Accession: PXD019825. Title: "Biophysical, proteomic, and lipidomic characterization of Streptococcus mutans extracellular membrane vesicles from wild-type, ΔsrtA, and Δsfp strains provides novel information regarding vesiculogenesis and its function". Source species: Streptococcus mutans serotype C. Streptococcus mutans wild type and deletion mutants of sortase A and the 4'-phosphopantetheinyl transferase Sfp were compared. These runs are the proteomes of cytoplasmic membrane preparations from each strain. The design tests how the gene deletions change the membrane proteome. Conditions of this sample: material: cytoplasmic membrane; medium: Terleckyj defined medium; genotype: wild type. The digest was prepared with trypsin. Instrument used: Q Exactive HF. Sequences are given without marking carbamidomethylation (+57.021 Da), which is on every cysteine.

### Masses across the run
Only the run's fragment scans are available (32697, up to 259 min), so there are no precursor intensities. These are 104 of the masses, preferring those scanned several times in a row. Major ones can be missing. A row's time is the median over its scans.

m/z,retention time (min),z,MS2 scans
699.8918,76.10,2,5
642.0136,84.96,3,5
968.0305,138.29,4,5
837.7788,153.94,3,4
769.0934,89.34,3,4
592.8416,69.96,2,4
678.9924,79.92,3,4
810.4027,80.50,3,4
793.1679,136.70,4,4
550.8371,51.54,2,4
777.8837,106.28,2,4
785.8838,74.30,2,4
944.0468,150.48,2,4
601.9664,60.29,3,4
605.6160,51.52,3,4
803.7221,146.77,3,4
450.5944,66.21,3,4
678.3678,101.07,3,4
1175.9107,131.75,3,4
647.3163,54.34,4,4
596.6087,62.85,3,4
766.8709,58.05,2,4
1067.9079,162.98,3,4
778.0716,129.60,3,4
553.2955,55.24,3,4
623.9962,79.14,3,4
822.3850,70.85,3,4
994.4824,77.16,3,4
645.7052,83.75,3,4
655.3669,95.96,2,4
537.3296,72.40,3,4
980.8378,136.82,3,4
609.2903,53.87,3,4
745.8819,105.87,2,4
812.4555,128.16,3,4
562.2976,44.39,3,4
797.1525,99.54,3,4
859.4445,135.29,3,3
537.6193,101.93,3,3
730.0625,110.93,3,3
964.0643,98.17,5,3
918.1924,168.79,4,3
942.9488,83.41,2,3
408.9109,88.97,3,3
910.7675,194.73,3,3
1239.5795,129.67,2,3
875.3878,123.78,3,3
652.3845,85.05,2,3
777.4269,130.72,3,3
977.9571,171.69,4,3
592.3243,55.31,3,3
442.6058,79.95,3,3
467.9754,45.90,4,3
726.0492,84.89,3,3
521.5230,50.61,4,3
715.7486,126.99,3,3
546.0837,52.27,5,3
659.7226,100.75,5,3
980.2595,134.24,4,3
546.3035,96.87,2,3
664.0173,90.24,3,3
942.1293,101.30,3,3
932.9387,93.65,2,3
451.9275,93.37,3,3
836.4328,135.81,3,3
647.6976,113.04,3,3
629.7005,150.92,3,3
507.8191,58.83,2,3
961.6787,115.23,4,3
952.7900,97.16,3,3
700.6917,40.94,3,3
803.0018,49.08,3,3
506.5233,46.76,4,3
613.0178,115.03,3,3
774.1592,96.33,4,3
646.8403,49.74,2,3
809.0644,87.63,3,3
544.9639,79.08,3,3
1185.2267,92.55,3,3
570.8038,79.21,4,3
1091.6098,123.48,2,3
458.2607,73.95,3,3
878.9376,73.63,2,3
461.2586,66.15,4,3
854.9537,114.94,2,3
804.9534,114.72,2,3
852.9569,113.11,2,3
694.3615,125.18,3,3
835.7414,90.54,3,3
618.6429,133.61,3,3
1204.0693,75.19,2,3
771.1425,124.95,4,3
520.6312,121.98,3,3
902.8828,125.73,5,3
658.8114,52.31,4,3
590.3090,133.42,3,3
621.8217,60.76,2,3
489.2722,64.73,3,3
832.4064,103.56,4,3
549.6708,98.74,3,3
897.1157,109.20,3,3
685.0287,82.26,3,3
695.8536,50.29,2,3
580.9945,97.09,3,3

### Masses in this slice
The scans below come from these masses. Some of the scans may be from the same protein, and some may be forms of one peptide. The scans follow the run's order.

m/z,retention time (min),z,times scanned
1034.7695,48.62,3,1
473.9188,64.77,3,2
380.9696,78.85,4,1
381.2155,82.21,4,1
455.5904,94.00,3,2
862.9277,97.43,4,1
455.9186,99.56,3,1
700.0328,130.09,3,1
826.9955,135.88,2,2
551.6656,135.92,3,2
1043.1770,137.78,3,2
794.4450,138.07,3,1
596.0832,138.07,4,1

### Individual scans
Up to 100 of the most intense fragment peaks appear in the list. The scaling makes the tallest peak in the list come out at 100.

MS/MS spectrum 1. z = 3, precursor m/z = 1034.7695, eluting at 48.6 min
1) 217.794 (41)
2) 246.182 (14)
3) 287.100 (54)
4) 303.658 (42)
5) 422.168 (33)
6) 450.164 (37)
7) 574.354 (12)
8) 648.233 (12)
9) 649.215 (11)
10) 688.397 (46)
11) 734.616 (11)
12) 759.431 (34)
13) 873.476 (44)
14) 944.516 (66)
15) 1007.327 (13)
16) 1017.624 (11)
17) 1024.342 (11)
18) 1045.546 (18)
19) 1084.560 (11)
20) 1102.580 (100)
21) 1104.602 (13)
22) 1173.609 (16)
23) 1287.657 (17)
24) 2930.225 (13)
Labelled peaks:
| m/z | ion |
|---|---|
| 246.182 | y2 +VK |
| 574.354 | y5 +SQI |
| 688.397 | y6 +N |
| 759.431 | y7 +A |
| 873.476 | y8 +N |
| 944.516 | y9 +A |
| 1045.546 | y10 +T |
| 1102.580 | y11 +G |
| 1173.609 | y12 +A |
| 1287.657 | y13 +N |
| 2930.225 | y29 |
| 287.100 | b3 +N[Deamidated]GN |
| 450.164 | b4 +Y |
| 1024.342 | b10 |
| 1084.560 | y11-18 |
| 648.233 | b6-18 |
| 649.215 | b6-17 |
| 1007.327 | b10-17 |
| 422.168 | a4 |
Sequences that fit:
* N[Deamidated]GNYDTGDDASDETASNSNAGTANANSQIVK: medium
* NGN[Deamidated]YDTGDDASDETASNSNAGTANANSQIVK: very low
Source protein: PTS transporter subunit EIIC (IGS65_007030, A0AAX1K1K8)

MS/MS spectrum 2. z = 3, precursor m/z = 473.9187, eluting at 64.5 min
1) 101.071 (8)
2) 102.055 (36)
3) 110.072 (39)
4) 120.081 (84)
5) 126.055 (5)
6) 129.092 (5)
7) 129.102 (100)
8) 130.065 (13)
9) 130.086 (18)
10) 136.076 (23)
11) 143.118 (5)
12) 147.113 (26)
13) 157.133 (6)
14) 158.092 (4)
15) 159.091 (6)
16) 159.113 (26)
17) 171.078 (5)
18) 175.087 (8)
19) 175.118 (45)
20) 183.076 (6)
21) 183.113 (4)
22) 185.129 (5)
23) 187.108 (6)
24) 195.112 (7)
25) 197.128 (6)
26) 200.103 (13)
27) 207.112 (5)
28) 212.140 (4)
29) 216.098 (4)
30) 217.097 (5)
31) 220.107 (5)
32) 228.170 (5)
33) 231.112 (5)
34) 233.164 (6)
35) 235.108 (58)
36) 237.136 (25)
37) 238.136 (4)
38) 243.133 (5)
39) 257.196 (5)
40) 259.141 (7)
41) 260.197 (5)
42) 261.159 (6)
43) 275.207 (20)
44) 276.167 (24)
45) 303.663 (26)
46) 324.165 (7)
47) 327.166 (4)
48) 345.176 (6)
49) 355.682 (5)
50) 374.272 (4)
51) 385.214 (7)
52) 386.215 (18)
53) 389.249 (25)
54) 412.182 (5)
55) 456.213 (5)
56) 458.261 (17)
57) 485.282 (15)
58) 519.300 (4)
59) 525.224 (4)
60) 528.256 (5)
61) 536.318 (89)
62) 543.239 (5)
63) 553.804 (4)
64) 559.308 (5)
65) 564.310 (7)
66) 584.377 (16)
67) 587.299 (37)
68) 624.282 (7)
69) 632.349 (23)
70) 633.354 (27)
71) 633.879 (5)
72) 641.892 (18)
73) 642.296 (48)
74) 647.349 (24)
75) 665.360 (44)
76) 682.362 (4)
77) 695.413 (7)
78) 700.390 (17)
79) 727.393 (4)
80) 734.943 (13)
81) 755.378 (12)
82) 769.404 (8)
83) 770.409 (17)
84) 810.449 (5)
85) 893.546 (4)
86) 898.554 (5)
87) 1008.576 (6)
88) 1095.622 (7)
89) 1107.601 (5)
Labelled peaks:
| m/z | ion |
|---|---|
| 175.118 | y1 +R |
| 276.167 | y2 +T |
| 389.249 | y3 +L |
| 536.318 | y4 +F |
| 665.360 | y5 +E |
| 237.136 | b2 +VH |
| 324.165 | b3 +S |
| 528.256 | b5 +FG |
| 642.296 | b6 +N |
| 755.378 | b7 +I |
| 158.092 | y1-17 |
| 259.141 | y2-17 |
| 647.349 | y5-18 |
| 624.282 | b6-18 |
| 102.055 | imm. E |
| 110.072 | imm. H |
| 120.081 | imm. F |
Sequences that fit:
* VHSFGNIEFLTR: high
Source protein: PTS transporter subunit EIIC (IGS65_007030, A0AAX1K1K8)
Likely co-fragmented peptide: DFDGTLHFVPNR [z=3] - y3 386.215, y4 485.282, y5 632.349, y6 769.404

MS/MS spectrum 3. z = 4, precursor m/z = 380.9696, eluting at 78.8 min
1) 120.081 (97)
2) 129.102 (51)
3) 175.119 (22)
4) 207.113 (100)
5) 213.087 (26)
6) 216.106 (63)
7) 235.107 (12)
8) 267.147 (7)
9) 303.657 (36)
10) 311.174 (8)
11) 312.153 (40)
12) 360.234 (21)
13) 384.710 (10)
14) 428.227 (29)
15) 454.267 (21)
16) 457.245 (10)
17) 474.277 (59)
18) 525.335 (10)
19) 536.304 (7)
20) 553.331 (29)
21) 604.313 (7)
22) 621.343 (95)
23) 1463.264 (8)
Labelled peaks:
| m/z | ion |
|---|---|
| 175.119 | y1 +R |
| 360.234 | y3 +GK |
| 474.277 | y4 +N |
| 621.343 | y5 +F |
| 311.174 | y5^2 |
| 384.710 | y6^2 +F |
| 428.227 | y7^2 +S |
| 454.267 | b4 |
| 553.331 | b5 +V |
| 457.245 | y4-17 |
| 604.313 | y5-17 |
| 536.304 | b5-17 |
| 525.335 | a5 |
| 207.113 | internal-SF-28 |
| 213.087 | internal-PD |
| 235.107 | internal-SF |
| 312.153 | internal-PDV |
| 120.081 | imm. F |
Sequences that fit:
* KLPDVLSFFNGKR: high
Source protein: PTS transporter subunit EIIC (IGS65_007030, A0AAX1K1K8)

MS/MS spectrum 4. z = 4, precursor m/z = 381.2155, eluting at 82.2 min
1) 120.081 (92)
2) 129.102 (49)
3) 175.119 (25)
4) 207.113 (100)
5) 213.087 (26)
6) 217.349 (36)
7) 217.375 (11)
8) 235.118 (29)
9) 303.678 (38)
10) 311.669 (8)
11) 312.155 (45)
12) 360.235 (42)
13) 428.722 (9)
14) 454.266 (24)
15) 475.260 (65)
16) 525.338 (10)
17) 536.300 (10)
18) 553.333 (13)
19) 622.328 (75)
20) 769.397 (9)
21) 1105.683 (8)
Compared with scan 3, the neutral mass is about 0.98 Da heavier. Recurring here: that scan's b4, b5, y1 and y3. Shifted by that mass, divided by the ion's charge: that scan's y4 to 475.260, y5 to 622.328, y5^2 to 311.669, y7^2 to 428.722.
Labelled peaks:
| m/z | ion |
|---|---|
| 175.119 | y1 +R |
| 360.235 | y3 +GK |
| 475.260 | y4 +N[Deamidated] |
| 622.328 | y5 +F |
| 311.669 | y5^2 |
| 769.397 | y6 +F |
| 428.722 | y7^2 +S |
| 454.266 | b4 |
| 553.333 | b5 +V |
| 525.338 | a5 |
| 213.087 | internal-PD |
| 312.155 | internal-PDV |
| 120.081 | imm. F |
Sequences that fit:
* KLPDVLSFFN[Deamidated]GKR: high
Source protein: PTS transporter subunit EIIC (IGS65_007030, A0AAX1K1K8)

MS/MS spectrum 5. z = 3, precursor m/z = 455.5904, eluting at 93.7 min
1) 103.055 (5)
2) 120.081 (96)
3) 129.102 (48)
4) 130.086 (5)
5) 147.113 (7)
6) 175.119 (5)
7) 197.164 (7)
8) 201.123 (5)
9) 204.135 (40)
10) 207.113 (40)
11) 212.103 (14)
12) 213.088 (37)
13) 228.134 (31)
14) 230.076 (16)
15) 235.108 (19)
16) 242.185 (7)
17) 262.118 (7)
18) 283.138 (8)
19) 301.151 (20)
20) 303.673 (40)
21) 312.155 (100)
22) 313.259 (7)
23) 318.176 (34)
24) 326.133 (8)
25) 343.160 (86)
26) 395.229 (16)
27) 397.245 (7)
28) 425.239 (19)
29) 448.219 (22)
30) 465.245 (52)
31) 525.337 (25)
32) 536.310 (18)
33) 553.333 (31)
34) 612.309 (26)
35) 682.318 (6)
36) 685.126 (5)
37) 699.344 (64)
Compared with scan 3, this peptide measures about 156.10 Da lighter. The peaks in common include that scan's b5. Moved by the same mass: scan 3's y3 to 204.135 (y2 here), y4 to 318.176 (y3 here), y5 to 465.245 (y4 here).
Labelled peaks:
| m/z | ion |
|---|---|
| 147.113 | y1 +K |
| 204.135 | y2 +G |
| 318.176 | y3 +N |
| 465.245 | y4 +F |
| 612.309 | y5 +F |
| 699.344 | y6 +S |
| 242.185 | b2 +KL |
| 553.333 | b5 +PDV |
| 129.102 | y1-18 |
| 130.086 | y1-17 |
| 301.151 | y3-17 |
| 448.219 | y4-17 |
| 682.318 | y6-17 |
| 536.310 | b5-17 |
| 525.337 | a5 |
| 201.123 | internal-LS |
| 207.113 | internal-SF-28 |
| 213.088 | internal-PD |
| 235.108 | internal-SF |
| 262.118 | internal-FN |
| 312.155 | internal-PDV |
| 425.239 | internal-LPDV |
| 120.081 | imm. F |
Sequences that fit:
* KLPDVLSFFNGK: high
Source protein: PTS transporter subunit EIIC (IGS65_007030, A0AAX1K1K8)

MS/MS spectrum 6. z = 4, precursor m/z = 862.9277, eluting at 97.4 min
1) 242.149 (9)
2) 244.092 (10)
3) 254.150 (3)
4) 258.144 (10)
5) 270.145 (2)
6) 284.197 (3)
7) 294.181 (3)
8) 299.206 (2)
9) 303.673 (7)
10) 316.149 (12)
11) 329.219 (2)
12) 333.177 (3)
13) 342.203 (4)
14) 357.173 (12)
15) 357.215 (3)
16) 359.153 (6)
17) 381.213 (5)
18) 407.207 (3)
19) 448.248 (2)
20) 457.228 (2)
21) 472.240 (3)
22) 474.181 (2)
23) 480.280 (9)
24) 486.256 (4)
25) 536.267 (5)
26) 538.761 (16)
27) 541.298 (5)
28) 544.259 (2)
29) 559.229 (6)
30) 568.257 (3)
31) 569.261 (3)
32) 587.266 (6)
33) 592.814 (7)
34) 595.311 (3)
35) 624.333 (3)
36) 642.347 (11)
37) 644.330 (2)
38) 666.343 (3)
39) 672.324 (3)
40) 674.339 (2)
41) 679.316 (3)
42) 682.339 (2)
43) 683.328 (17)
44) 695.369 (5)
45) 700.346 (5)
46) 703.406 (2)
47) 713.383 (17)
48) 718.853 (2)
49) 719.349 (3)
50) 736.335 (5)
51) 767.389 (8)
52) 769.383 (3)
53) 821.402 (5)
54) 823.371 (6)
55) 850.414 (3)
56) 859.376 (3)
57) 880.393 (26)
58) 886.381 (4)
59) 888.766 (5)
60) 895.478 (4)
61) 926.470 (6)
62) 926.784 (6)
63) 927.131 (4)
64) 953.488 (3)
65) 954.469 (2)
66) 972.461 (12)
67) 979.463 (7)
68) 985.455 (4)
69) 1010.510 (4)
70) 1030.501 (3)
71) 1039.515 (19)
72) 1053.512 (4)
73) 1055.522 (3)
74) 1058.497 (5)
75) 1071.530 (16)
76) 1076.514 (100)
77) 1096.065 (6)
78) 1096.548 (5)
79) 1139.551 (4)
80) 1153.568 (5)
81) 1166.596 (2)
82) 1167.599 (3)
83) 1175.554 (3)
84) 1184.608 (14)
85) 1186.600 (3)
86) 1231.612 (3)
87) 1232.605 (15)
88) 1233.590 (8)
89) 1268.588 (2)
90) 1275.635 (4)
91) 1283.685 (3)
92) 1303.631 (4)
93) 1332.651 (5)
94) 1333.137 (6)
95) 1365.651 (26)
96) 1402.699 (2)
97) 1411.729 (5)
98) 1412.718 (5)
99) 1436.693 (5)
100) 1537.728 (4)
Labelled peaks:
| m/z | ion |
|---|---|
| 294.181 | y2 +FK |
| 381.213 | y3 +S |
| 480.280 | y4 +V |
| 595.311 | y5 +D |
| 666.343 | y6 +A |
| 767.389 | y7 +T |
| 895.478 | y8 +K |
| 448.248 | y8^2 |
| 1010.510 | y9 +D |
| 1139.551 | y10 +E |
| 1268.588 | y11 +E |
| 1365.651 | y12 +P |
| 683.328 | y12^2 |
| 1436.693 | y13 +A |
| 718.853 | y13^2 |
| 1537.728 | y14 +T |
| 769.383 | y14^2 |
| 1039.515 | y19^2 |
| 1096.065 | y20^2 +I |
| 1153.568 | y21^2 +D |
| 1231.612 | y23^2 +GV |
| 821.402 | y23^3 |
| 850.414 | y24^3 +S |
| 1332.651 | y25^2 +D |
| 888.766 | y25^3 |
| 926.470 | y26^3 +L |
| 316.149 | b3 +SDI |
| 559.229 | b5 +QD |
| 672.324 | b6 +L |
| 1030.501 | y19-18^2 |
| 1333.137 | b25-17^2 |
| 270.145 | internal-TAP |
| 342.203 | internal-DLL |
| 357.173 | internal-DIQ |
| 359.153 | internal-DSGV |
| 457.228 | internal-DLLD |
| 541.298 | internal-PKTDV |
| 642.347 | internal-PKTDVT |
Sequences that fit:
* SDIQDLLDSGVDIPKTDVTAPEEDKTADVSFK: high
Source protein: a variant or close relative of PTS transporter subunit EIIC (IGS65_007030, A0AAX1K1K8)
Likely co-fragmented peptide: SGLVESGDNIVIVAGVPVGSGGTNTMR [z=3] - b3 258.144, b4 357.215, y3 407.207, b5 486.256, y6 679.316, y7 736.335, y8 823.371, b9 859.376, y9 880.393, b10 972.461, y10 979.463, b11 1071.530, y11 1076.514, b12 1184.608, y13 1232.605, b13 1283.685, y14 1303.631, y15 1402.699

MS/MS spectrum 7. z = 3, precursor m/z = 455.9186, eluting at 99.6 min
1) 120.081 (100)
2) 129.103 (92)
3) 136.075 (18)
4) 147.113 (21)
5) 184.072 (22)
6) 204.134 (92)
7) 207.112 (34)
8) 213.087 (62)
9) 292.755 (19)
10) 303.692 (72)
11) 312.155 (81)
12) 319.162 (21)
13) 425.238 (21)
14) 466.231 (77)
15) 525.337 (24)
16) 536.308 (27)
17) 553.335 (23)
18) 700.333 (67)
Relative to scan 5, this peptide measures about 0.98 Da heavier. Recurring here: scan 5's b5, y1 and y2. Moved by the same mass: scan 5's y3 to 319.162, y4 to 466.231, y6 to 700.333.
Labelled peaks:
| m/z | ion |
|---|---|
| 147.113 | y1 +K |
| 204.134 | y2 +G |
| 319.162 | y3 +N[Deamidated] |
| 466.231 | y4 +F |
| 700.333 | y6 +SF |
| 553.335 | b5 |
| 129.103 | y1-18 |
| 536.308 | b5-17 |
| 525.337 | a5 |
| 213.087 | internal-PD |
| 312.155 | internal-PDV |
| 425.238 | internal-LPDV |
| 120.081 | imm. F |
Sequences that fit:
* KLPDVLSFFN[Deamidated]GK: high
Source protein: PTS transporter subunit EIIC (IGS65_007030, A0AAX1K1K8)

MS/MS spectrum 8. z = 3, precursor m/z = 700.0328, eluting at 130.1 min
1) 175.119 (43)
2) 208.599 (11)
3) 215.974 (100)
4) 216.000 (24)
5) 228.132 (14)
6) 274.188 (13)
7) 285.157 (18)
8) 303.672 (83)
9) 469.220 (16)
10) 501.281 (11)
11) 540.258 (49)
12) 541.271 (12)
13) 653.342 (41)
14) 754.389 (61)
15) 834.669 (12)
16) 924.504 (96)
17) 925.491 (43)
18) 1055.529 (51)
Labelled peaks:
| m/z | ion |
|---|---|
| 175.119 | y1 +R |
| 469.220 | y3 +MY |
| 540.258 | y4 +A |
| 653.342 | y5 +L |
| 754.389 | y6 +T |
| 924.504 | y8 +GL |
| 1055.529 | y9 +M |
| 285.157 | b3 +VGQ |
Sequences that fit:
* VGQMIGSSGILMGLTLAMYR: fairly high
Source protein: PTS transporter subunit EIIC (IGS65_007030, A0AAX1K1K8)

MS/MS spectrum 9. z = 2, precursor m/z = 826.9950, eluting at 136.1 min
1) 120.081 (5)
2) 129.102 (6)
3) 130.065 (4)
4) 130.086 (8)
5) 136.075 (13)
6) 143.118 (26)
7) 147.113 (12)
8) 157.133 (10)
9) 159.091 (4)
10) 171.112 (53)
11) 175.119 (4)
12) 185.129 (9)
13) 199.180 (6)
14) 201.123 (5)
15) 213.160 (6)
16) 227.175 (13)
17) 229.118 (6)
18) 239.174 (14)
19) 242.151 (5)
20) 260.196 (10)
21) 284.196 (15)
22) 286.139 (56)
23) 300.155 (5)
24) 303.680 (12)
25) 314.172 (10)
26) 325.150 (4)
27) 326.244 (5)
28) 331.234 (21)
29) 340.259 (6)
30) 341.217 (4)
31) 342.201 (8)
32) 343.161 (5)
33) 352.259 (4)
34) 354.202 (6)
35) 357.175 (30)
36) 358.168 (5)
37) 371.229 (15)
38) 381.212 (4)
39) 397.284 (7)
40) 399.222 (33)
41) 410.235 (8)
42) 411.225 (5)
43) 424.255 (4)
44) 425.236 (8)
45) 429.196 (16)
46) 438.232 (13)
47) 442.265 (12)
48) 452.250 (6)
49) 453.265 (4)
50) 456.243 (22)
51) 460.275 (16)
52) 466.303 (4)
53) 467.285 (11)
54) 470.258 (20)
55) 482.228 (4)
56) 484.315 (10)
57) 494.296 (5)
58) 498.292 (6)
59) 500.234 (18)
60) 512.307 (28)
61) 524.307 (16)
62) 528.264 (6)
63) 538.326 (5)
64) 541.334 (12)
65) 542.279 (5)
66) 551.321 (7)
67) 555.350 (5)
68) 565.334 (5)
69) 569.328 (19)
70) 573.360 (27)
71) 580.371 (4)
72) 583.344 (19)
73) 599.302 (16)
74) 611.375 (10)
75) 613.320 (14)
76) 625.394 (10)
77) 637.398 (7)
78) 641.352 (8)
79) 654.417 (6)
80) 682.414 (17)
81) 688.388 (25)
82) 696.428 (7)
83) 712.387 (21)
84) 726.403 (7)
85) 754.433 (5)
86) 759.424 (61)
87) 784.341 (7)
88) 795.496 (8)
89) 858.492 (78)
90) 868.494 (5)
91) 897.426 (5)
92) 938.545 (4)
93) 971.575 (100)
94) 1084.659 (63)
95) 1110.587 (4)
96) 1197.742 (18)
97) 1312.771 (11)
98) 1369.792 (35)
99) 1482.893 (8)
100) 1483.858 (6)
Labelled peaks:
| m/z | ion |
|---|---|
| 147.113 | y1 +K |
| 260.196 | y2 +I |
| 331.234 | y3 +A |
| 460.275 | y4 +E |
| 573.360 | y5 +L |
| 688.388 | y6 +D |
| 759.424 | y7 +A |
| 858.492 | y8 +V |
| 971.575 | y9 +L |
| 1084.659 | y10 +L |
| 1197.742 | y11 +L |
| 1312.771 | y12 +D |
| 1369.792 | y13 +G |
| 171.112 | b2 +VA |
| 284.196 | b3 +L |
| 341.217 | b4 +G |
| 456.243 | b5 +D |
| 569.328 | b6 +L |
| 682.414 | b7 +L |
| 795.496 | b8 +L |
| 129.102 | y1-18 |
| 130.086 | y1-17 |
| 442.265 | y4-18 |
| 555.350 | y5-18 |
| 438.232 | b5-18 |
| 551.321 | b6-18 |
| 143.118 | a2 |
| 541.334 | a6 |
| 654.417 | a7 |
| 157.133 | internal-AL-28 |
| 185.129 | internal-AL |
| 199.180 | internal-LL-28 |
| 201.123 | internal-DL-28 |
| 213.160 | internal-LV |
| 227.175 | internal-LL |
| 229.118 | internal-DL |
| 242.151 | internal-ALG |
| 286.139 | internal-LGD |
| 300.155 | internal-ADL |
| 314.172 | internal-LEA |
| 326.244 | internal-LLV |
| 340.259 | internal-LLL |
| 342.201 | internal-DLL |
| 357.175 | internal-ALGD |
| 399.222 | internal-LGDL |
| 429.196 | internal-ADLE |
Sequences that fit:
* VALGDLLLVADLEAIK: high
Source protein: PTS transporter subunit EIIC (IGS65_007030, A0AAX1K1K8)

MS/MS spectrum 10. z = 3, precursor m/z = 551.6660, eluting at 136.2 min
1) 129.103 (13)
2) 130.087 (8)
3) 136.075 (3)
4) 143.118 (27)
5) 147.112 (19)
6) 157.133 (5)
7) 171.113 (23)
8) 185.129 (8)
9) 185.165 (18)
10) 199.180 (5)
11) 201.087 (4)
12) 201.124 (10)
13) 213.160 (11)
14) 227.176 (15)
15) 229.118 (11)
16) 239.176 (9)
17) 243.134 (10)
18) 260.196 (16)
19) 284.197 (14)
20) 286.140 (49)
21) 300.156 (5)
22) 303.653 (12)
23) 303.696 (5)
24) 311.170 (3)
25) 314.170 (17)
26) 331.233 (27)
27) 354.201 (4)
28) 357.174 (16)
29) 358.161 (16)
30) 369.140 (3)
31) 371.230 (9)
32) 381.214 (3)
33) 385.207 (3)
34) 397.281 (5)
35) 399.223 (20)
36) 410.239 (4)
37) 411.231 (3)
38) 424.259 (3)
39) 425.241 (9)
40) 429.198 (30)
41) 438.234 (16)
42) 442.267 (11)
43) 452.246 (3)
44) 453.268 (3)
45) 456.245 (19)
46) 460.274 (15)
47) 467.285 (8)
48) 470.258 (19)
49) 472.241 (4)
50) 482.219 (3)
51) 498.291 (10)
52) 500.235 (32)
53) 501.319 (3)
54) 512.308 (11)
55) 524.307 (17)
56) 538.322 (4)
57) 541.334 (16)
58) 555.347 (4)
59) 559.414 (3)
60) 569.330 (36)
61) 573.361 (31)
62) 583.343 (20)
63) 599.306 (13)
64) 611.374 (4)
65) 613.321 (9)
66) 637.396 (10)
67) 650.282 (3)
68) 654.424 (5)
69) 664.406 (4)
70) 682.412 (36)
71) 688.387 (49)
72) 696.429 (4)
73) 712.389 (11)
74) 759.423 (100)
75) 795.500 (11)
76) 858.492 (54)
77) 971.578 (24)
The same neutral mass as scan 9, in a different charge state and at about the same time. Shared peaks include that scan's y2, y3, y4, y5, y6, y7, y8 and y9.
Labelled peaks:
| m/z | ion |
|---|---|
| 147.112 | y1 +K |
| 260.196 | y2 +I |
| 331.233 | y3 +A |
| 460.274 | y4 +E |
| 573.361 | y5 +L |
| 688.387 | y6 +D |
| 759.423 | y7 +A |
| 858.492 | y8 +V |
| 971.578 | y9 +L |
| 171.113 | b2 +VA |
| 284.197 | b3 +L |
| 456.245 | b5 +GD |
| 569.330 | b6 +L |
| 682.412 | b7 +L |
| 795.500 | b8 +L |
| 129.103 | y1-18 |
| 130.087 | y1-17 |
| 442.267 | y4-18 |
| 555.347 | y5-18 |
| 438.234 | b5-18 |
| 664.406 | b7-18 |
| 143.118 | a2 |
| 541.334 | a6 |
| 157.133 | internal-AL-28 |
| 185.129 | internal-AL |
| 185.165 | internal-LV-28 |
| 199.180 | internal-LL-28 |
| 201.087 | internal-EA |
| 201.124 | internal-DL-28 |
| 213.160 | internal-LV |
| 227.176 | internal-LL |
| 229.118 | internal-DL |
| 243.134 | internal-LE |
| 286.140 | internal-LGD |
| 300.156 | internal-ADL |
| 314.170 | internal-LEA |
| 357.174 | internal-ALGD |
| 358.161 | internal-DLE |
| 397.281 | internal-LLVA |
| 399.223 | internal-LGDL |
| 429.198 | internal-ADLE |
Sequences that fit:
* VALGDLLLVADLEAIK: high
Source protein: PTS transporter subunit EIIC (IGS65_007030, A0AAX1K1K8)

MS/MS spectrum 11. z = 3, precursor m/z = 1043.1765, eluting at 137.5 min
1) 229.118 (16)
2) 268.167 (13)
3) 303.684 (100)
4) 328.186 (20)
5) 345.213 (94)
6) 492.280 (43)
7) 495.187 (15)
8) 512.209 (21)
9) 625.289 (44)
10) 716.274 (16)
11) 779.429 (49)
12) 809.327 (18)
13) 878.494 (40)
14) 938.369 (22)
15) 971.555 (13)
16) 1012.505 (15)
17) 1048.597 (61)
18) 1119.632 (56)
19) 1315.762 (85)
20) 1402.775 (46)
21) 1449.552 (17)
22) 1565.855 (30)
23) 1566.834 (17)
Labelled peaks:
| m/z | ion |
|---|---|
| 345.213 | y3 +PTK |
| 492.280 | y4 +F |
| 779.429 | y7 +TSV |
| 878.494 | y8 +V |
| 1048.597 | y10 +GL |
| 1119.632 | y11 +A |
| 1315.762 | y13 +PV |
| 1402.775 | y14 +S |
| 1565.855 | y15 +Y |
| 809.327 | b8 |
| 938.369 | b9 +E |
| 1449.552 | b14 |
| 328.186 | y3-17 |
| 229.118 | internal-VE |
| 512.209 | internal-PENGN |
| 625.289 | internal-PENGNI |
Sequences that fit:
* MMGDGFAVEPENGNIYSPVAGLVTSVFPTK: fairly high
Source protein: PTS transporter subunit EIIC (IGS65_007030, A0AAX1K1K8)

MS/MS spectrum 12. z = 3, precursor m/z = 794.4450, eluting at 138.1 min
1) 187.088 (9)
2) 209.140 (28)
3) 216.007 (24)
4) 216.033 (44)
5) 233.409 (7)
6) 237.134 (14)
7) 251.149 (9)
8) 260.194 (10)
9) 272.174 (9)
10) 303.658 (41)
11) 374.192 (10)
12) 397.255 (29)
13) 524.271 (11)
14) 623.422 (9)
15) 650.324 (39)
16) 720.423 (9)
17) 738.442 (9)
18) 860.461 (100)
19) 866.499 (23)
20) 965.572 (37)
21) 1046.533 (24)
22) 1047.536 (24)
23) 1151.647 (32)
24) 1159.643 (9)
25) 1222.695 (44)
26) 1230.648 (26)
Labelled peaks:
| m/z | ion |
|---|---|
| 260.194 | y2 +LK |
| 397.255 | y3 +H |
| 623.422 | y5 +LI |
| 738.442 | y6 +D |
| 866.499 | y7 +Q |
| 965.572 | y8 +V |
| 1151.647 | y9 +W |
| 1222.695 | y10 +A |
| 237.134 | b2 +HV |
| 650.324 | b6 |
| 374.192 | b7^2 +P |
| 860.461 | b8 +L |
| 1046.533 | b9 +W |
| 1159.643 | b10 +L |
| 1230.648 | b11 +A |
| 209.140 | a2 |
| 251.149 | internal-IH |
| 1047.536 | b9 isotope |
Sequences that fit:
* HVLGQDPLWLAWVQDLIHLK: high
Source protein: PTS transporter subunit EIIC (IGS65_007030, A0AAX1K1K8)

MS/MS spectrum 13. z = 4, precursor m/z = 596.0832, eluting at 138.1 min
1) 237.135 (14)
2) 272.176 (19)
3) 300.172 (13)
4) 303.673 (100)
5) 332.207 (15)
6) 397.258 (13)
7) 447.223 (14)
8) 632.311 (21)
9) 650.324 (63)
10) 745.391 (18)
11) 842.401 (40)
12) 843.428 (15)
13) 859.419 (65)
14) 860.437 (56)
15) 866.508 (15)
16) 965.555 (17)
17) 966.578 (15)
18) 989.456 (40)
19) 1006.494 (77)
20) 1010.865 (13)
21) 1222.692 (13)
The same neutral mass as scan 12, in a different charge state and at about the same time. The peaks in common include that scan's b2, b6, y3, y7 and y10.
Labelled peaks:
| m/z | ion |
|---|---|
| 397.258 | y3 +HLK |
| 866.508 | y7 |
| 1222.692 | y10 +AWV |
| 237.135 | b2 +HV |
| 650.324 | b6 |
| 332.207 | b3-18 |
| 632.311 | b6-18 |
| 843.428 | b8-17 |
Sequences that fit:
* HVLGQDPLWLAWVQDLIHLK: fairly high
Source protein: PTS transporter subunit EIIC (IGS65_007030, A0AAX1K1K8)

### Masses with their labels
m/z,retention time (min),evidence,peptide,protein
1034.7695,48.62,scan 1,N[Deamidated]GNYDTGDDASDETASNSNAGTANANSQIVK (site uncertain),PTS transporter subunit EIIC (A0AAX1K1K8)
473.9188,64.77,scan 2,VHSFGNIEFLTR,PTS transporter subunit EIIC (A0AAX1K1K8)
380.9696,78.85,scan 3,KLPDVLSFFNGKR,PTS transporter subunit EIIC (A0AAX1K1K8)
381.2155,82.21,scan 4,KLPDVLSFFN[Deamidated]GKR,PTS transporter subunit EIIC (A0AAX1K1K8)
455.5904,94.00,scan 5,KLPDVLSFFNGK,PTS transporter subunit EIIC (A0AAX1K1K8)
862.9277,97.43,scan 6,SDIQDLLDSGVDIPKTDVTAPEEDKTADVSFK,a variant or close relative of PTS transporter subunit EIIC (A0AAX1K1K8)
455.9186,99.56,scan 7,KLPDVLSFFN[Deamidated]GK,PTS transporter subunit EIIC (A0AAX1K1K8)
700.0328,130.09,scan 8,VGQMIGSSGILMGLTLAMYR,PTS transporter subunit EIIC (A0AAX1K1K8)
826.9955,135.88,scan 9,VALGDLLLVADLEAIK,PTS transporter subunit EIIC (A0AAX1K1K8)
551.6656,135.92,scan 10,VALGDLLLVADLEAIK,PTS transporter subunit EIIC (A0AAX1K1K8)
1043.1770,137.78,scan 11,MMGDGFAVEPENGNIYSPVAGLVTSVFPTK,PTS transporter subunit EIIC (A0AAX1K1K8)
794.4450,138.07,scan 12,HVLGQDPLWLAWVQDLIHLK,PTS transporter subunit EIIC (A0AAX1K1K8)
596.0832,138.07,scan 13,HVLGQDPLWLAWVQDLIHLK,PTS transporter subunit EIIC (A0AAX1K1K8)

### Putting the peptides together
- Scans 1, 2, 3, 4, 5, 6, 7, 8, 9, 10, 11, 12 and 13: 9 peptides of PTS transporter subunit EIIC (IGS65_007030, A0AAX1K1K8) or of its close relatives.